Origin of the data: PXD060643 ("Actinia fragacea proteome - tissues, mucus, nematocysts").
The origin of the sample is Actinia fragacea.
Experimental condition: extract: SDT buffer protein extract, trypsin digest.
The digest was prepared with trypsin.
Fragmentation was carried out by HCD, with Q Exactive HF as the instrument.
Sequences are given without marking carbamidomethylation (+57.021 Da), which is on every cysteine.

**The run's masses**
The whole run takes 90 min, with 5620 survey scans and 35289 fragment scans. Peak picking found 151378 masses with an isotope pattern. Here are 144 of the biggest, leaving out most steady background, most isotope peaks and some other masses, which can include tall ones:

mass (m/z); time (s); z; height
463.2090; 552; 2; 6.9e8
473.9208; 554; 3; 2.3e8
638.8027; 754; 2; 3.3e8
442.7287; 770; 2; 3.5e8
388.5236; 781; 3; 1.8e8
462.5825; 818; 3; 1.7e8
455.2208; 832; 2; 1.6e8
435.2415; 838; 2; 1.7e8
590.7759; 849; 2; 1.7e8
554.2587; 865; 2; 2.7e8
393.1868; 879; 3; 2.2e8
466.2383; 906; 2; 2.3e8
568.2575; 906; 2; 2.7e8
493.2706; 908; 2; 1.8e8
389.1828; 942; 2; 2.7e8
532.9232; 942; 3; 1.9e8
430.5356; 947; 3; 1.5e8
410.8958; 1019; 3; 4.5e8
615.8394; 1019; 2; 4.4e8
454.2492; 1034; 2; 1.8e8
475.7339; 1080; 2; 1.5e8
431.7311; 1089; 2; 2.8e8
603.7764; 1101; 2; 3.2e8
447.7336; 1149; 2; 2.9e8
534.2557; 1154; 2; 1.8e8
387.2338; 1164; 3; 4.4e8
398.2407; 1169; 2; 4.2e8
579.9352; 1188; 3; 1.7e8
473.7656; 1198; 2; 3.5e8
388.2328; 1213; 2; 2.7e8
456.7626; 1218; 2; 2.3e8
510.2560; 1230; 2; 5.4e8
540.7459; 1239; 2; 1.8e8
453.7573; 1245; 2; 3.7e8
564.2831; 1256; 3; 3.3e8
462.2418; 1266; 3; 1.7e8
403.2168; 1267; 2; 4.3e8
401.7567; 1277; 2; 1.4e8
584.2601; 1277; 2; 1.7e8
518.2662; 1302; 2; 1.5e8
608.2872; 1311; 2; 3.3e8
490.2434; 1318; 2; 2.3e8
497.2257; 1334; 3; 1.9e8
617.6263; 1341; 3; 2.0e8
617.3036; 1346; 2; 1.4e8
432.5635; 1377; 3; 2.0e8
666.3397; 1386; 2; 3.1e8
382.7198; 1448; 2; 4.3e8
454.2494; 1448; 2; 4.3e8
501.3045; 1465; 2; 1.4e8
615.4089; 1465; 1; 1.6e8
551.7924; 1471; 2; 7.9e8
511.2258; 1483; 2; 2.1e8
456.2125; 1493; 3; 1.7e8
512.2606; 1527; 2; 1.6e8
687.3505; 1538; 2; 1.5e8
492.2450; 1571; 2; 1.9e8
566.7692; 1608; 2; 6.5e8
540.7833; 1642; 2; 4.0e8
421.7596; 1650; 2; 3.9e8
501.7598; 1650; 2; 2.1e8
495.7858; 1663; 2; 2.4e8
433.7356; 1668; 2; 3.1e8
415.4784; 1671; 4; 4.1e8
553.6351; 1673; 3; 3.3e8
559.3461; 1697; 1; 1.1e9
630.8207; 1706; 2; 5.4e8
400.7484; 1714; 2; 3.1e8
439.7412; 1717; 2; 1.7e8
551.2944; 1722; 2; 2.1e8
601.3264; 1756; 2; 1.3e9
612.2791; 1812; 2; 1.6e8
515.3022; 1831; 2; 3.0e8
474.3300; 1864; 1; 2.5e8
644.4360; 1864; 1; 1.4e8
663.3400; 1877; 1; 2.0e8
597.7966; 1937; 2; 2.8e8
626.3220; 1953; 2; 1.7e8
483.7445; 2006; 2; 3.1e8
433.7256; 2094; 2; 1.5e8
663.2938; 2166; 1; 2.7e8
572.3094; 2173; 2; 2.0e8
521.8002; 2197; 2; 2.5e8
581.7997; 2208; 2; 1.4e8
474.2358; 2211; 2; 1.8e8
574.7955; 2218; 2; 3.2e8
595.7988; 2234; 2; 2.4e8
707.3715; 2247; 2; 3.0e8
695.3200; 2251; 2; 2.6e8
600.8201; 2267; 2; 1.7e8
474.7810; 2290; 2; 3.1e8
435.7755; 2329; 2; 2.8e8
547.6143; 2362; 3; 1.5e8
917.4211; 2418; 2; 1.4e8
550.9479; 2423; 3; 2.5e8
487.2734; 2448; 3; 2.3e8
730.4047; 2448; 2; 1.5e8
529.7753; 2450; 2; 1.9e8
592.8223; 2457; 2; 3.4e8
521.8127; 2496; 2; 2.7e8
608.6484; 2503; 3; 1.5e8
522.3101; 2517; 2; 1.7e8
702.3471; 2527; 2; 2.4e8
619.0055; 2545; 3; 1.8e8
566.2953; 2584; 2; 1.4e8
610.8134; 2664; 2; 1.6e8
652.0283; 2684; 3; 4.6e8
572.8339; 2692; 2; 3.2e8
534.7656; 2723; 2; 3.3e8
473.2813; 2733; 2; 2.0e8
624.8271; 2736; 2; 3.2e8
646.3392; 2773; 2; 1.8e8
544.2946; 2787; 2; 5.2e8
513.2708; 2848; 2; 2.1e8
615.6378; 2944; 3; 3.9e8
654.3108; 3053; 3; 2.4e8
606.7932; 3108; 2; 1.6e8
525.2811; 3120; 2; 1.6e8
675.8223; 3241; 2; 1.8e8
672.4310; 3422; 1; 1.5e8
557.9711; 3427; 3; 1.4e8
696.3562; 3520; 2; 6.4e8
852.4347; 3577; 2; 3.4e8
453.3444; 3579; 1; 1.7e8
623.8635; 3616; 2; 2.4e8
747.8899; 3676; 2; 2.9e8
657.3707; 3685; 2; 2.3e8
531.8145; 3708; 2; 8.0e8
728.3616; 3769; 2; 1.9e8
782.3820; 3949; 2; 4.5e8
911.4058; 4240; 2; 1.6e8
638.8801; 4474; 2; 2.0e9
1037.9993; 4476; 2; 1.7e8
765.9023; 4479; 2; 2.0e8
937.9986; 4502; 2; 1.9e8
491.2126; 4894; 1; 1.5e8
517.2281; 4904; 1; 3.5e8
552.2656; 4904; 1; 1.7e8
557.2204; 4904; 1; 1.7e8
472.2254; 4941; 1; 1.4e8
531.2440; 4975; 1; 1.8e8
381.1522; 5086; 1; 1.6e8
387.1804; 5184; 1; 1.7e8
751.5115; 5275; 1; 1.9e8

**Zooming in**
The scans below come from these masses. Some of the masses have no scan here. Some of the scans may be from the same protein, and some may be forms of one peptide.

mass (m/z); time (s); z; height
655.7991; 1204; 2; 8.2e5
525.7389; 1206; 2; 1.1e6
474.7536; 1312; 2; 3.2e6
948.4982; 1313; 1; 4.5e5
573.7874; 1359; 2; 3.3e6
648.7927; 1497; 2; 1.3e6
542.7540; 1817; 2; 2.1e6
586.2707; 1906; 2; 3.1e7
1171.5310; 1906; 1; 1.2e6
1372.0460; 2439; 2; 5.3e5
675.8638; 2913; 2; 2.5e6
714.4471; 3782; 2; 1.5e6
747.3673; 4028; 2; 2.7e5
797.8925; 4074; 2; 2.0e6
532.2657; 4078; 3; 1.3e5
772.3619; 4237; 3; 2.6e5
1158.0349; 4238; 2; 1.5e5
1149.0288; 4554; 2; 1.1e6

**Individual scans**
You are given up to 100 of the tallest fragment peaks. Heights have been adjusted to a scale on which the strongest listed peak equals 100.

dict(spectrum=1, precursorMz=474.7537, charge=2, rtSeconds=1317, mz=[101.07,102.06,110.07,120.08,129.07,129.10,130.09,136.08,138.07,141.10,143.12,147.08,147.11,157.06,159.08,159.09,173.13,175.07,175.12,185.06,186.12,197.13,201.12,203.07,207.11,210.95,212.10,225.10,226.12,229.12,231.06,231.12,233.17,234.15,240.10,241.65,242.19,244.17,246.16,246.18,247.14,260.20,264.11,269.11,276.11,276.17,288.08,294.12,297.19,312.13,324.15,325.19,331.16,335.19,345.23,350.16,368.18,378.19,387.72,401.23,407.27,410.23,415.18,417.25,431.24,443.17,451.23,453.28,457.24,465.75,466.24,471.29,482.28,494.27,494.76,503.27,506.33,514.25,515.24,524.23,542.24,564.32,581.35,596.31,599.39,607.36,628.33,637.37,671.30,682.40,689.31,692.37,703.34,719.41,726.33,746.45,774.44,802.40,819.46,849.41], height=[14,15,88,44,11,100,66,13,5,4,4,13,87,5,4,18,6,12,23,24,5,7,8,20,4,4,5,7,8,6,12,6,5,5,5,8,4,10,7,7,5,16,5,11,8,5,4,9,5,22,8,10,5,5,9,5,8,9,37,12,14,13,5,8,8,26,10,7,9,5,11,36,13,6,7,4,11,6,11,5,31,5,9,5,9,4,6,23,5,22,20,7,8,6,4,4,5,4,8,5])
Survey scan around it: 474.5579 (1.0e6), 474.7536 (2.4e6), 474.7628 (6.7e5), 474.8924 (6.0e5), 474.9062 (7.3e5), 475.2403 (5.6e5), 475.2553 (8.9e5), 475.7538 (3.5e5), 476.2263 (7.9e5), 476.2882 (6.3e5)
Shortlist: {"SSHMVFLK": "99%"}
Protein: Deleted in malignant brain tumors 1 protein-like (LOC116301324, A0A6P8IHA4, Actinia tenebrosa)
Ions assigned: {"Imm-H": 110.07, "Imm-F": 120.08, "y1-H2O": 129.10, "y1-NH3": 130.09, "a2": 147.08, "y1": 147.11, "b2-H2O": 157.06, "b2": 175.07, "internal-SH": 225.10, "internal-MV": 231.12, "y2-H2O": 242.19, "internal-VF": 247.14, "y2": 260.20, "internal-HM": 269.11, "b3-H2O": 294.12, "b3": 312.13, "internal-HMV": 368.18, "internal-MVF": 378.19, "y6 2+": 387.72, "y3": 407.27, "a4": 415.18, "y7 2+": 431.24, "b4": 443.17, "parent-H2O 2+": 465.75, "parent-NH3 2+": 466.24, "y4": 506.33, "a5": 514.25, "internal-HMVF": 515.24, "b5-H2O": 524.23, "b5": 542.24, "y5": 637.37, "b6-H2O": 671.30, "b6": 689.31, "y6": 774.44}

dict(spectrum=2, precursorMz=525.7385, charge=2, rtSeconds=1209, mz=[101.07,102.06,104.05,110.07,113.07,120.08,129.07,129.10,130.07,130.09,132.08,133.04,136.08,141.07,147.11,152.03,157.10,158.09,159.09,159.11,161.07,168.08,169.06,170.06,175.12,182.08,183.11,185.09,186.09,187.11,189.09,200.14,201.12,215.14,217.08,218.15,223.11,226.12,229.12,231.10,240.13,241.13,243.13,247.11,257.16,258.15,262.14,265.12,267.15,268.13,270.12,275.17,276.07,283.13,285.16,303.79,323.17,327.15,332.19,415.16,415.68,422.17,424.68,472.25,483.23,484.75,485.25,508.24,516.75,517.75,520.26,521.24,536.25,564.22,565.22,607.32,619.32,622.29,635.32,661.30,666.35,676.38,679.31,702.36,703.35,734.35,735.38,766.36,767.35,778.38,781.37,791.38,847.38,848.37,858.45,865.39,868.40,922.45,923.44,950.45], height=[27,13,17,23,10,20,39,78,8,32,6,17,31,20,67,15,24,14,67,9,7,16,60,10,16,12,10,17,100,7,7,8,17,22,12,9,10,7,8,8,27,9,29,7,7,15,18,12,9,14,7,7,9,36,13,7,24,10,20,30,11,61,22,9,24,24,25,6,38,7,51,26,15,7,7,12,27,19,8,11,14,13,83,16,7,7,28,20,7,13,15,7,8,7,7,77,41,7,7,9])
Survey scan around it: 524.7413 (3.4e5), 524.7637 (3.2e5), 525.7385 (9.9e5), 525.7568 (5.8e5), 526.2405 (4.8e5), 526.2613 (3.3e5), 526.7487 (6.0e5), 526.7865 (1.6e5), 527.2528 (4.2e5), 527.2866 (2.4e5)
Shortlist: {"GQWGTVCDK": "99%"}
Protein: Deleted in malignant brain tumors 1 protein-like (LOC116301324, A0A6P8IHA4, Actinia tenebrosa)
Ions assigned: {"Imm-Q": 101.07, "y1-H2O": 129.10, "y1-NH3": 130.09, "Imm-C(cam)": 133.04, "y1": 147.11, "a2": 158.09, "Imm-W": 159.09, "b2-H2O": 168.08, "b2-NH3": 169.06, "b2": 186.09, "internal-GTV-H2O": 240.13, "internal-GTV": 258.15, "y2": 262.14, "y3": 422.17, "y7-NH3 2+": 424.68, "y4": 521.24, "y5": 622.29, "y6-H2O": 661.30, "y6": 679.31, "y7-H2O": 847.38, "y7-NH3": 848.37, "y7": 865.39}

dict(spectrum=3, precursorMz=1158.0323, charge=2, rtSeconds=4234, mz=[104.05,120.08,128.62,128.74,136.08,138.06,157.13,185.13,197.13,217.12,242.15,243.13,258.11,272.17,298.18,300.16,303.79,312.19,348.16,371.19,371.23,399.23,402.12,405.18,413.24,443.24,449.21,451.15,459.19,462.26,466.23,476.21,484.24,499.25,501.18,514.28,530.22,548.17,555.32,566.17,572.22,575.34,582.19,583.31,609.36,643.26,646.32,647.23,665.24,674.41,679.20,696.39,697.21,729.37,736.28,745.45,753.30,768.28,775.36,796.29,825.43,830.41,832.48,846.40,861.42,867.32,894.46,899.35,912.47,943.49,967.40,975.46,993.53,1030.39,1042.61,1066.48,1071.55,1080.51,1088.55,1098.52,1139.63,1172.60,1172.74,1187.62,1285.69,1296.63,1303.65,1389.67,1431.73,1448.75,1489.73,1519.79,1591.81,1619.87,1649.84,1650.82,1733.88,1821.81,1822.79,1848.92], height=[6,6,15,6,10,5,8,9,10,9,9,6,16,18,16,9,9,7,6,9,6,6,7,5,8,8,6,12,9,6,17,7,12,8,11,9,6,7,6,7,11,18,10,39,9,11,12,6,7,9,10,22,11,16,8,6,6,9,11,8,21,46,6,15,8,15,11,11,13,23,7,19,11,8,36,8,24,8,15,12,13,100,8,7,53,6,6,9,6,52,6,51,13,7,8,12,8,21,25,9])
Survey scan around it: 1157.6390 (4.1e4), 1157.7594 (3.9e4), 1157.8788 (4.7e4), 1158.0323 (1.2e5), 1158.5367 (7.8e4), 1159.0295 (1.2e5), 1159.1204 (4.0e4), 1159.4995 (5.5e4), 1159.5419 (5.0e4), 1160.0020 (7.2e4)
Shortlist: {"MN(deam)GYDDVAYITQITSQAGNPR": "95%"}
Protein: a variant or close relative of Deleted in malignant brain tumors 1 protein-like (LOC116301324, A0A6P8IHA4, Actinia tenebrosa)
Ions assigned: {"Imm-M": 104.05, "Imm-Y": 136.08, "y2": 272.17, "y4": 443.24, "internal-DVAY": 449.21, "internal-N(deam)GYD": 451.15, "y5": 514.28, "b5": 582.19, "b6-H2O": 679.20, "b6": 697.21, "y7": 729.37, "a7": 768.28, "b7": 796.29, "y8": 830.41, "b8": 867.32, "y9": 943.49, "b9": 1030.39, "y10": 1071.55, "y11": 1172.60, "y12": 1285.69, "y13-NH3": 1431.73, "y13": 1448.75, "y14": 1519.79, "y16": 1733.88, "y17": 1848.92}

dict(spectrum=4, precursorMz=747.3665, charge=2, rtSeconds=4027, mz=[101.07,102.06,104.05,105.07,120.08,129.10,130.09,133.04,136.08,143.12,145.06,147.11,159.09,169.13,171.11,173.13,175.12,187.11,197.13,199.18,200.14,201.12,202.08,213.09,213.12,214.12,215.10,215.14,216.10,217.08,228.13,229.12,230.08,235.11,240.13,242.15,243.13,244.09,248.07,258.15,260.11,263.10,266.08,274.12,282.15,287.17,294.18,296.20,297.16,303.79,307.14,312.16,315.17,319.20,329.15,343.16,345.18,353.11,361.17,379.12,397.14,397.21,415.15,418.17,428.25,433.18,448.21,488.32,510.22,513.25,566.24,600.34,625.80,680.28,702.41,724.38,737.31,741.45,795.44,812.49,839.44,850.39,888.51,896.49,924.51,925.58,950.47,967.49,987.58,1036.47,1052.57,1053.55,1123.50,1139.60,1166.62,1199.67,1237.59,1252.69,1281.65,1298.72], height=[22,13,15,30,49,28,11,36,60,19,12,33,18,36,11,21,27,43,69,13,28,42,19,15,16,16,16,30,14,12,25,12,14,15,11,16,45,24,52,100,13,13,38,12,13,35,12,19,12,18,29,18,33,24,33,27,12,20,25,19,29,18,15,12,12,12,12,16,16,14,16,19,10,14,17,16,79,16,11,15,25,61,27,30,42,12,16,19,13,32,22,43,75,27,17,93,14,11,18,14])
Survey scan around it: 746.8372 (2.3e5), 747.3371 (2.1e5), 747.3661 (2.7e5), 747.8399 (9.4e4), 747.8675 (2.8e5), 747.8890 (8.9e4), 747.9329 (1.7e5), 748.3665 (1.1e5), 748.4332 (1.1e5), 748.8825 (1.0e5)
Shortlist: {"SGLISWLGNMQCK": "99%"}
Protein: a variant or close relative of Deleted in malignant brain tumors 1 protein-like (LOC116301324, A0A6P8IHA4, Actinia tenebrosa)
Ions assigned: {"Imm-Q": 101.07, "Imm-M": 104.05, "y1-H2O": 129.10, "y1-NH3": 130.09, "Imm-C(cam)": 133.04, "b2": 145.06, "y1": 147.11, "Imm-W": 159.09, "b3-H2O": 240.13, "b3": 258.15, "y2": 307.14, "y3-NH3": 418.17, "y8-NH3 2+": 510.22, "y4": 566.24, "y5": 680.28, "y6": 737.31, "y7": 850.39, "y8": 1036.47, "y9": 1123.50}

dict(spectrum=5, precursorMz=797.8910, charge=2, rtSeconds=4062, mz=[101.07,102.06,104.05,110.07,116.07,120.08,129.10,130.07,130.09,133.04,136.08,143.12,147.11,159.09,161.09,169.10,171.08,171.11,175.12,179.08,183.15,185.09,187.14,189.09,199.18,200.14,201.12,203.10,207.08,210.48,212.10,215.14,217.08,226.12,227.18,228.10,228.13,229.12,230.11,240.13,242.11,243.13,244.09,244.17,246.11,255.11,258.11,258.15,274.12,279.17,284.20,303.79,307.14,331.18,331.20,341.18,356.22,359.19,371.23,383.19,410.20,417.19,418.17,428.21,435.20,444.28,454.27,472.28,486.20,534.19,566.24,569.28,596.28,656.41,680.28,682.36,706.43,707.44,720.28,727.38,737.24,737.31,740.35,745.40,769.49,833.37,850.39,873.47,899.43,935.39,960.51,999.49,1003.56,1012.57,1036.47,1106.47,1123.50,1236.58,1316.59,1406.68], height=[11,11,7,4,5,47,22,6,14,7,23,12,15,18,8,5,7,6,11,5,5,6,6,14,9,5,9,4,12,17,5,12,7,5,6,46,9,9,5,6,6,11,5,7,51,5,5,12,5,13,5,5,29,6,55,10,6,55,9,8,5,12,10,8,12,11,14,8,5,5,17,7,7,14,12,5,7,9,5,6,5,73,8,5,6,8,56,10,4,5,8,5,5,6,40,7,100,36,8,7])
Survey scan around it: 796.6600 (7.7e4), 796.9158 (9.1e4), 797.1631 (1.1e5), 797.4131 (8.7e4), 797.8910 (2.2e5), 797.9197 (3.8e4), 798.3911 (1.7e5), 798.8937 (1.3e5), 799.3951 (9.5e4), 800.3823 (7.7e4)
Relative to scan 4, the neutral mass is about 101.05 Da heavier. Recurring here: scan 4's y1, y2, y4, y5, y6, y7, y8 and y9. Moved by the same mass: that scan's b2 to 246.11 (b3 here), b3 to 359.19 (b4 here).
Shortlist: {"TSGLISWLGNMQCK": "99%"}
Protein: a variant or close relative of Deleted in malignant brain tumors 1 protein-like (LOC116301324, A0A6P8IHA4, Actinia tenebrosa)
Ions assigned: {"Imm-Q": 101.07, "Imm-M": 104.05, "y1-H2O": 129.10, "y1-NH3": 130.09, "Imm-C(cam)": 133.04, "internal-GL-CO": 143.12, "y1": 147.11, "Imm-W": 159.09, "a2": 161.09, "b2-H2O": 171.08, "internal-GL": 171.11, "b2": 189.09, "internal-LI-CO": 199.18, "internal-IS": 201.12, "internal-LI": 227.18, "b3-H2O": 228.10, "internal-SGL-H2O": 240.13, "b3": 246.11, "internal-SGL": 258.15, "internal-SW": 274.12, "internal-GLI": 284.20, "y2": 307.14, "a4": 331.20, "b4-H2O": 341.18, "b4": 359.19, "internal-SGLI": 371.23, "y7-NH3 2+": 417.19, "y3-NH3": 418.17, "y3": 435.20, "a5": 444.28, "b5-H2O": 454.27, "b5": 472.28, "y4": 566.24, "y5": 680.28, "y6-NH3": 720.28, "b7-H2O": 727.38, "y6": 737.31, "b7": 745.40, "y7-NH3": 833.37, "y7": 850.39, "y8": 1036.47, "y9-NH3": 1106.47, "y9": 1123.50, "y10": 1236.58, "y12": 1406.68}

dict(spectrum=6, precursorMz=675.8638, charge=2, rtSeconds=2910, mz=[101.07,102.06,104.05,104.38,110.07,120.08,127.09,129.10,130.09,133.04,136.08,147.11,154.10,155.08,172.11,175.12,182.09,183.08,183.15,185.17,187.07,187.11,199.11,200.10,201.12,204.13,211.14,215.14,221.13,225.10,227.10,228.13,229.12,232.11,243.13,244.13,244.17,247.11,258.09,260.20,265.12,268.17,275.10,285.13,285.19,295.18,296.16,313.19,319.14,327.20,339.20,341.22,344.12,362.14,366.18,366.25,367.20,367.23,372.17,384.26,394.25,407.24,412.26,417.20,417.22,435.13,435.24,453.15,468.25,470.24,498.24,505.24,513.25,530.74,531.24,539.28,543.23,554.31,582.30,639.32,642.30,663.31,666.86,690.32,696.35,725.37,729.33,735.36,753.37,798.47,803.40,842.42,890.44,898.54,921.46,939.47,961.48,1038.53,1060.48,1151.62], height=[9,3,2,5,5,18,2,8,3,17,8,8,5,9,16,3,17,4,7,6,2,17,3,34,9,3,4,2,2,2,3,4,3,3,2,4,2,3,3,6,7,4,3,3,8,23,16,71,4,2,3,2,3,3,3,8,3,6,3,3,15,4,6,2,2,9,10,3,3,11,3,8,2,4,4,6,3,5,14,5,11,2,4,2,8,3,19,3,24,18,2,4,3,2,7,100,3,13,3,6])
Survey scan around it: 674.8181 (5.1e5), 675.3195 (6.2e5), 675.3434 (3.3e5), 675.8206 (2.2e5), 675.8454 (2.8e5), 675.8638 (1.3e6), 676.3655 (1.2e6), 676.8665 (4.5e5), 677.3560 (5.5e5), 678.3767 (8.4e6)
Shortlist: {"QALVPISHFGGGPA": "99%"}
Protein: a variant or close relative of Deleted in malignant brain tumors 1 protein-like (LOC116301324, A0A6P8IHA4, Actinia tenebrosa)
Ions assigned: {"a1": 101.07, "Imm-H": 110.07, "Imm-F": 120.08, "internal-GP-CO": 127.09, "internal-GP": 155.08, "a2": 172.11, "b2-H2O": 182.09, "b2-NH3": 183.08, "internal-PI-CO": 183.15, "y2": 187.11, "b2": 200.10, "internal-IS": 201.12, "internal-PI": 211.14, "internal-SH": 225.10, "y3": 244.13, "internal-HF": 285.13, "a3": 285.19, "b3-H2O": 295.18, "b3-NH3": 296.16, "b3": 313.19, "internal-FGGG": 319.14, "internal-SHF": 372.17, "a4": 384.26, "b4-H2O": 394.25, "b4": 412.26, "internal-PISH": 435.24, "y10 2+": 470.24, "y6": 505.24, "internal-PISHF": 582.30, "internal-PISHFG": 639.32, "y7": 642.30, "parent-H2O 2+": 666.86, "y8": 729.33, "y9": 842.42, "y10-H2O": 921.46, "y10": 939.47, "y11": 1038.53, "y12": 1151.62}

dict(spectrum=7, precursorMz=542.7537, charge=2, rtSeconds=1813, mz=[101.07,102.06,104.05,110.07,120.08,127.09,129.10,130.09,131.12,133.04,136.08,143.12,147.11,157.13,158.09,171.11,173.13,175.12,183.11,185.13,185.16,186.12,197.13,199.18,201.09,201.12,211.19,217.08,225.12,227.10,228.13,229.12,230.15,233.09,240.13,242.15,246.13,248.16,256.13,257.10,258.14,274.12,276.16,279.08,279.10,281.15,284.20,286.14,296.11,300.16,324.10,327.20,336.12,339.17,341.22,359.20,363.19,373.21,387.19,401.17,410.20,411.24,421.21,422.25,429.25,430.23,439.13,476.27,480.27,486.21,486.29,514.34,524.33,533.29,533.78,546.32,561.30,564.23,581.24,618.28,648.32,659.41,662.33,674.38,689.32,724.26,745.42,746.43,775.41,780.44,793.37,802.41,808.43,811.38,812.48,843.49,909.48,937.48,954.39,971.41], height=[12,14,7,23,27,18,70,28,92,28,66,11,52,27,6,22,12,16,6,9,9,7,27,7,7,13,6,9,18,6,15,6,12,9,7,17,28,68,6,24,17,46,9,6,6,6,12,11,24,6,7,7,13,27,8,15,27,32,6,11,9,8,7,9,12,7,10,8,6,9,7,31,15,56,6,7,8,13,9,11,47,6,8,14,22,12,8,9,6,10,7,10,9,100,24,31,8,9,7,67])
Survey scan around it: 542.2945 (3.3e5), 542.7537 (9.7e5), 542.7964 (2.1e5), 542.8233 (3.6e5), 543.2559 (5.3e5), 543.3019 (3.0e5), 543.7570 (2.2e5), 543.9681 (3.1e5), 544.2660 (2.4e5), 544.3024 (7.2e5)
Shortlist: {"ICYDGLDTK": "99%"}
Protein: a variant or close relative of Deleted in malignant brain tumors 1 protein-like (LOC116301324, A0A6P8IHA4, Actinia tenebrosa)
Ions assigned: {"y1-H2O": 129.10, "y1-NH3": 130.09, "Imm-C(cam)": 133.04, "Imm-Y": 136.08, "y1": 147.11, "y2-H2O": 230.15, "a2": 246.13, "y2": 248.16, "y5-H2O 2+": 258.14, "b2": 274.12, "internal-DGL": 286.14, "internal-YDG": 336.12, "y3": 363.19, "internal-GLDT": 387.19, "internal-DGLD": 401.17, "internal-CYD": 439.13, "y4": 476.27, "y8 2+": 486.21, "y5": 533.29, "y6": 648.32, "y7-H2O": 793.37, "y7": 811.38, "y8-NH3": 954.39, "y8": 971.41}

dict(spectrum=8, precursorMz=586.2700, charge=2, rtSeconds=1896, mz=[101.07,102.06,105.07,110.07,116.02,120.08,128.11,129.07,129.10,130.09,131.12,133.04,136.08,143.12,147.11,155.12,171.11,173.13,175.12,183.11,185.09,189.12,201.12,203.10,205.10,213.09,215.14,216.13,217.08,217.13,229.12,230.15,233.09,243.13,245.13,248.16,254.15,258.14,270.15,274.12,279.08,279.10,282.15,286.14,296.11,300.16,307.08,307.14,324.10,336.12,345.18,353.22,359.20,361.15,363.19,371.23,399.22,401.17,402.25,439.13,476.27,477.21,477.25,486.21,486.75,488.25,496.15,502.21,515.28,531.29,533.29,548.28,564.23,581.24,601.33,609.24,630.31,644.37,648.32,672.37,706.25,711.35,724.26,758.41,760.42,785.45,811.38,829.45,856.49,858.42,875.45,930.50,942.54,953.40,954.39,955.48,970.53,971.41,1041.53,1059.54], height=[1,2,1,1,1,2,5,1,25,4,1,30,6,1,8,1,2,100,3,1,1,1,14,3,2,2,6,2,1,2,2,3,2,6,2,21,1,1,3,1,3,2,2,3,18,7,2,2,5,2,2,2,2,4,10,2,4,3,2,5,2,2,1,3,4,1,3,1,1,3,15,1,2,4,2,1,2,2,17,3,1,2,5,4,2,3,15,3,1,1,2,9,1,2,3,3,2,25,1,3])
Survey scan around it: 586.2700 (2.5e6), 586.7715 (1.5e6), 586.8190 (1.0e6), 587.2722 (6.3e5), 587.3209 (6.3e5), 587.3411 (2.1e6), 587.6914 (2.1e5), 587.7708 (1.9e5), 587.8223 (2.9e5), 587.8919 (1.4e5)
Relative to scan 7, this peptide measures about 87.03 Da heavier. Recurring here: scan 7's y2, y3, y4, y5, y6, y7, y8 and y8 2+. Shifted by that mass: scan 7's b2 to 361.15 (b3 here).
Shortlist: {"SICYDGLDTK": "99%"}
Protein: a variant or close relative of Deleted in malignant brain tumors 1 protein-like (LOC116301324, A0A6P8IHA4, Actinia tenebrosa)
Ions assigned: {"y1-H2O": 129.10, "y1-NH3": 130.09, "Imm-C(cam)": 133.04, "Imm-Y": 136.08, "internal-GL-CO": 143.12, "y1": 147.11, "internal-GL": 171.11, "a2": 173.13, "b2-H2O": 183.11, "b2": 201.12, "internal-DT": 217.08, "internal-LD": 229.12, "y2-H2O": 230.15, "y2": 248.16, "y5-H2O 2+": 258.14, "internal-IC": 274.12, "internal-YD": 279.10, "internal-DGL": 286.14, "internal-CY-CO": 296.11, "internal-CY": 324.10, "internal-YDG": 336.12, "y3-H2O": 345.18, "b3": 361.15, "y3": 363.19, "internal-DGLD": 401.17, "internal-CYD": 439.13, "y4": 476.27, "y8-H2O 2+": 477.21, "y8 2+": 486.21, "internal-CYDG": 496.15, "y5-H2O": 515.28, "y5": 533.29, "y6-H2O": 630.31, "y6": 648.32, "y7": 811.38, "y8-H2O": 953.40, "y8-NH3": 954.39, "y8": 971.41}

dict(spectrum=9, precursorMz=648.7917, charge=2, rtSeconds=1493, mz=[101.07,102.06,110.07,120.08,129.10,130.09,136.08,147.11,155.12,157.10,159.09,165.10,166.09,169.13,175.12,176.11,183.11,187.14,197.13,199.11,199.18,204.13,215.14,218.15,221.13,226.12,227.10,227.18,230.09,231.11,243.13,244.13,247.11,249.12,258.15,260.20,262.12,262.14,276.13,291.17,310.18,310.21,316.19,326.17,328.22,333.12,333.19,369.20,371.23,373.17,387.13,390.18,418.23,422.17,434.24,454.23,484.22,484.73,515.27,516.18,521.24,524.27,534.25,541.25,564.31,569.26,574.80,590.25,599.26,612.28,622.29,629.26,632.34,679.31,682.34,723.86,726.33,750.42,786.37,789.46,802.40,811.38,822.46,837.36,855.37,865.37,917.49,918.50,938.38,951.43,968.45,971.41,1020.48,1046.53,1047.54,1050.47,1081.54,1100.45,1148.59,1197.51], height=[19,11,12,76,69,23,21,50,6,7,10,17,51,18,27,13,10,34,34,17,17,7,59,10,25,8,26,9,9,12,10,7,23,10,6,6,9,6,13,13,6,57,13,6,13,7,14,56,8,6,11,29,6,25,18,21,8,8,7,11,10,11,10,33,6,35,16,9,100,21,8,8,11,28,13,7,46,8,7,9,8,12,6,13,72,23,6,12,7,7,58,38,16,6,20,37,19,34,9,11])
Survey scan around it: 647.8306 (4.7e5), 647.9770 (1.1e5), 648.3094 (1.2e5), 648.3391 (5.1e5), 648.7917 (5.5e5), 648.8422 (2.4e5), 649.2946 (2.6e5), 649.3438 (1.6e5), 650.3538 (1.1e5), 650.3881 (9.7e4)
Relative to scan 2, this peptide measures about 246.11 Da heavier. Shared peaks include that scan's y1, y2, y3, y4, y5 and y6.
Shortlist: {"VM(ox)GQWGTVCDK": "99%"}
Protein: Deleted in malignant brain tumors 1 protein-like (LOC116301324, A0A6P8IHA4, Actinia tenebrosa)
Ions assigned: {"Imm-Q": 101.07, "y1-H2O": 129.10, "y1-NH3": 130.09, "y1": 147.11, "Imm-W": 159.09, "b2-CH4SO": 183.11, "y2-H2O": 244.13, "b2": 247.11, "y2": 262.14, "a3": 276.13, "y3": 422.17, "y4": 521.24, "y10-H2O 2+": 590.25, "y10 2+": 599.26, "y5": 622.29, "y6": 679.31, "y9": 1050.47, "y10": 1197.51}

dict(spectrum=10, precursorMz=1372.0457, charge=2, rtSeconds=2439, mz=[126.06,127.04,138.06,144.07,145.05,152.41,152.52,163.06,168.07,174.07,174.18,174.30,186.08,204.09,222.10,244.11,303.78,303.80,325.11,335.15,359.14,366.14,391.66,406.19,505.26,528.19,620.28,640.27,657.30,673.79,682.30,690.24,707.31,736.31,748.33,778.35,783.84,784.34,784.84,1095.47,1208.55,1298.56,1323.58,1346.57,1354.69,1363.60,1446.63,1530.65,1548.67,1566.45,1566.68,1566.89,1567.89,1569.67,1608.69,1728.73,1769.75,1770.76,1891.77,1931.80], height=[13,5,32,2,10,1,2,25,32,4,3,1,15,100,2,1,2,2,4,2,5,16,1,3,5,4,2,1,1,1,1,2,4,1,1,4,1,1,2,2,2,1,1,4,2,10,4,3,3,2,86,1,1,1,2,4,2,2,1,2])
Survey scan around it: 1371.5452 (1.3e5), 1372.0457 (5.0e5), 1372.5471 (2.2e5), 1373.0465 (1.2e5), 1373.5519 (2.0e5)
Shortlist: {"GWDIN(HexNAc2Hex6)ASDVACR as its M+1 isotope": "90%"}
Protein: Deleted in malignant brain tumors 1 protein-like (LOC116301324, A0A6P8IHA4, Actinia tenebrosa)
Ions assigned: {"oxonium HexNAc fragment": 138.06, "oxonium HexNAc fragment": 144.07, "oxonium HexNAc-2H2O": 168.07, "oxonium HexNAc-H2O": 186.08, "oxonium HexNAc": 204.09, "b2": 244.11, "y2": 335.15, "b3": 359.14, "oxonium HexHexNAc": 366.14, "y3": 406.19, "y4": 505.26, "oxonium Hex2HexNAc": 528.19, "y5": 620.28, "b6-NH3": 640.27, "b6": 657.30, "Y0 2+": 682.30, "y6": 707.31, "y7": 778.35, "Y1 2+": 783.84, "Y1 2+ iso1": 784.34, "Y1 2+ iso2": 784.84, "Y0": 1363.60, "Y1": 1566.68, "Y2": 1769.75, "Y3": 1931.80}

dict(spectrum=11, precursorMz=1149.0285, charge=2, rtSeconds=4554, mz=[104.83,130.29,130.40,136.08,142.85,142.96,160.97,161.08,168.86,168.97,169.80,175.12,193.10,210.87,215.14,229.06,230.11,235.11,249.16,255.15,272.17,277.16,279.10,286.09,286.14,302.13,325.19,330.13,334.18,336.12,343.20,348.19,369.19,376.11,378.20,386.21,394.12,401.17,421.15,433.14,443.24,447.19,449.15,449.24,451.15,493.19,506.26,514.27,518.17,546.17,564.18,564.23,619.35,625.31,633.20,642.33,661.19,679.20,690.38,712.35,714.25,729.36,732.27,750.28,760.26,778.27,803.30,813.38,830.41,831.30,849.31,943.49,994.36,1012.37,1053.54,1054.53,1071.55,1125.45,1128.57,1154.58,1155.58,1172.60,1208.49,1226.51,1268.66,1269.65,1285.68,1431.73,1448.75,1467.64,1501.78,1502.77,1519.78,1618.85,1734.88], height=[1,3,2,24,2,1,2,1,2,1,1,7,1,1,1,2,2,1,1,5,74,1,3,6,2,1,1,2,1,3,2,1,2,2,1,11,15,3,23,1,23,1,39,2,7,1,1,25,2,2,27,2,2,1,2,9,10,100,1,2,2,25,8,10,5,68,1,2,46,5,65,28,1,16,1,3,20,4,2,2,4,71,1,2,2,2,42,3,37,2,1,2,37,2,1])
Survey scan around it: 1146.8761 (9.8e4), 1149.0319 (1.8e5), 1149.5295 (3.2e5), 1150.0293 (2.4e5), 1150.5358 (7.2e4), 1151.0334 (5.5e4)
Compared with scan 3, this peptide measures about 18.01 Da lighter. Recurring here: that scan's y7, y8, y9, y10, y11, y12, y13 and y14. Moved by the same mass: scan 3's b5 to 564.18, b6 to 679.20, b7 to 778.27, b8 to 849.31, b9 to 1012.37.
Shortlist: {"MN(-nh3)GYDDVAYITQITSQAGNPR": "70%", "anything else": "30%"}
Protein: a variant or close relative of Deleted in malignant brain tumors 1 protein-like (LOC116301324, A0A6P8IHA4, Actinia tenebrosa), if the peptide is right
Ions assigned: {"Imm-Y": 136.08, "y1": 175.12, "internal-IT": 215.14, "b2": 229.06, "internal-TQ": 230.11, "internal-AY": 235.11, "internal-YI-CO": 249.16, "y2-NH3": 255.15, "y2": 272.17, "internal-YI": 277.16, "internal-YD": 279.10, "b3": 286.09, "internal-DVA": 286.14, "internal-ITQ-H2O": 325.19, "internal-DDV": 330.13, "internal-VAY": 334.18, "internal-GYD": 336.12, "internal-ITQ": 343.20, "internal-AYI": 348.19, "y3-NH3": 369.19, "internal-YIT": 378.20, "y3": 386.21, "internal-YDD": 394.12, "internal-DDVA": 401.17, "a4": 421.15, "internal-N(-nh3)GYD": 433.14, "y4": 443.24, "b4": 449.15, "internal-GYDD": 451.15, "internal-YDDV": 493.19, "internal-YITQ": 506.26, "y5": 514.27, "b5-H2O": 546.17, "b5": 564.18, "y6-NH3": 625.31, "y6": 642.33, "b6-H2O": 661.19, "b6": 679.20, "y7": 729.36, "a7": 750.28, "b7-H2O": 760.26, "b7": 778.27, "y8-NH3": 813.38, "y8": 830.41, "b8-H2O": 831.30, "b8": 849.31, "y9": 943.49, "b9-H2O": 994.36, "b9": 1012.37, "y10-H2O": 1053.54, "y10-NH3": 1054.53, "y10": 1071.55, "b10": 1125.45, "y11-H2O": 1154.58, "y11-NH3": 1155.58, "y11": 1172.60, "b11-H2O": 1208.49, "b11": 1226.51, "y12-NH3": 1268.66, "y12": 1285.68, "y13-NH3": 1431.73, "y13": 1448.75, "b13": 1467.64, "y14-H2O": 1501.78, "y14-NH3": 1502.77, "y14": 1519.78, "y15": 1618.85}

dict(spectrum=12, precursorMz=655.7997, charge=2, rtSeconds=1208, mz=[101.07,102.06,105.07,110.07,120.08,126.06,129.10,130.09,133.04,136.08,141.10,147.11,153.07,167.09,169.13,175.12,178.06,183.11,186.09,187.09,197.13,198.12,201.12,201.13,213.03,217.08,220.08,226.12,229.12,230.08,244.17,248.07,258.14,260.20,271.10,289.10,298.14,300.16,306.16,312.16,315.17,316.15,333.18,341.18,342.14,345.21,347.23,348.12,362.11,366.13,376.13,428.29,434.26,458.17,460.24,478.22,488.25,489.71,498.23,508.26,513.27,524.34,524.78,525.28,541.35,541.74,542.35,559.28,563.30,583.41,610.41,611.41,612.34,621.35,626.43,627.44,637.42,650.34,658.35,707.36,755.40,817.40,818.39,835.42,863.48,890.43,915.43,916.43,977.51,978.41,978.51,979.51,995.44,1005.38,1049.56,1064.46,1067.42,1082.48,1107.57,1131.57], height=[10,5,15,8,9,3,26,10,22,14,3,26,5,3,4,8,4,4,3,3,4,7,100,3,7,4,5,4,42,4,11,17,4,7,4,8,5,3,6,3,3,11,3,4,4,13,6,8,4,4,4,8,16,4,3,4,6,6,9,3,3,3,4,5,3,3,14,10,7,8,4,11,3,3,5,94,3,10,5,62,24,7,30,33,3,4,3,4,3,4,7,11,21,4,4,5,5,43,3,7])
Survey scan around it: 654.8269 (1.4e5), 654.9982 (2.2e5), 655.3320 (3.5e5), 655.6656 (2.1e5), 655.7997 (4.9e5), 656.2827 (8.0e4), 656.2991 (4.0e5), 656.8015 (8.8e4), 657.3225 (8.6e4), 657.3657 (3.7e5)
Shortlist: {"DLSCQGSESSIK": "99%"}
Protein: Deleted in malignant brain tumors 1 protein-like (LOC116301324, A0A6P8IHA4, Actinia tenebrosa)
Ions assigned: {"Imm-Q": 101.07, "Imm-E": 102.06, "y1-H2O": 129.10, "y1-NH3": 130.09, "Imm-C(cam)": 133.04, "y1": 147.11, "internal-QG": 186.09, "a2": 201.12, "internal-SE": 217.08, "internal-SC-CO": 220.08, "b2": 229.12, "internal-SC": 248.07, "y2": 260.20, "internal-CQ": 289.10, "b3-H2O": 298.14, "b3": 316.15, "y3": 347.23, "internal-SCQ": 376.13, "y4": 434.26, "b4-H2O": 458.17, "y9-NH3 2+": 489.71, "y9 2+": 498.23, "y10 2+": 541.74, "y5": 563.30, "y6": 650.34, "y7": 707.36, "y8-H2O": 817.40, "y8-NH3": 818.39, "y8": 835.42, "y9": 995.44, "y10-H2O": 1064.46, "y10": 1082.48}

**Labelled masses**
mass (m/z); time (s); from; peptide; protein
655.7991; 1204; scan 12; DLSCQGSESSIK; Deleted in malignant brain tumors 1 protein-like (A0A6P8IHA4)
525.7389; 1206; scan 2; GQWGTVCDK; Deleted in malignant brain tumors 1 protein-like (A0A6P8IHA4)
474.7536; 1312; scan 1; SSHMVFLK; Deleted in malignant brain tumors 1 protein-like (A0A6P8IHA4)
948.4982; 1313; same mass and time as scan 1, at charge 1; SSHMVFLK; Deleted in malignant brain tumors 1 protein-like (A0A6P8IHA4)
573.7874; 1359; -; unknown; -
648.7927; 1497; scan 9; VM(ox)GQWGTVCDK; Deleted in malignant brain tumors 1 protein-like (A0A6P8IHA4)
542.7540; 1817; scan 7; ICYDGLDTK; a variant or close relative of Deleted in malignant brain tumors 1 protein-like (A0A6P8IHA4)
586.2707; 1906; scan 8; SICYDGLDTK; a variant or close relative of Deleted in malignant brain tumors 1 protein-like (A0A6P8IHA4)
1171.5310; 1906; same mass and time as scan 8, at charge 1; SICYDGLDTK; a variant or close relative of Deleted in malignant brain tumors 1 protein-like (A0A6P8IHA4)
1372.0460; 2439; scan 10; GWDIN(HexNAc2Hex6)ASDVACR as its M+1 isotope; Deleted in malignant brain tumors 1 protein-like (A0A6P8IHA4)
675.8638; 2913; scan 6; QALVPISHFGGGPA; a variant or close relative of Deleted in malignant brain tumors 1 protein-like (A0A6P8IHA4)
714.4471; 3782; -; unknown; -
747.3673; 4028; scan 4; SGLISWLGNMQCK; a variant or close relative of Deleted in malignant brain tumors 1 protein-like (A0A6P8IHA4)
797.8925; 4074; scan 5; TSGLISWLGNMQCK; a variant or close relative of Deleted in malignant brain tumors 1 protein-like (A0A6P8IHA4)
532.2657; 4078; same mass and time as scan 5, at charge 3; TSGLISWLGNMQCK; a variant or close relative of Deleted in malignant brain tumors 1 protein-like (A0A6P8IHA4)
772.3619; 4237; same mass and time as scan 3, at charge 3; MN(deam)GYDDVAYITQITSQAGNPR; a variant or close relative of Deleted in malignant brain tumors 1 protein-like (A0A6P8IHA4)
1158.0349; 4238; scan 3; MN(deam)GYDDVAYITQITSQAGNPR; a variant or close relative of Deleted in malignant brain tumors 1 protein-like (A0A6P8IHA4)
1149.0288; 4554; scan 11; MN(-nh3)GYDDVAYITQITSQAGNPR (uncertain); a variant or close relative of Deleted in malignant brain tumors 1 protein-like (A0A6P8IHA4), if the peptide is right

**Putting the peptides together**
- Scans 1, 2, 3, 4, 5, 6, 7, 8, 9, 10 and 12: 11 peptides of Deleted in malignant brain tumors 1 protein-like (LOC116301324, A0A6P8IHA4, Actinia tenebrosa) or of its close relatives. Scan 11 may belong here too.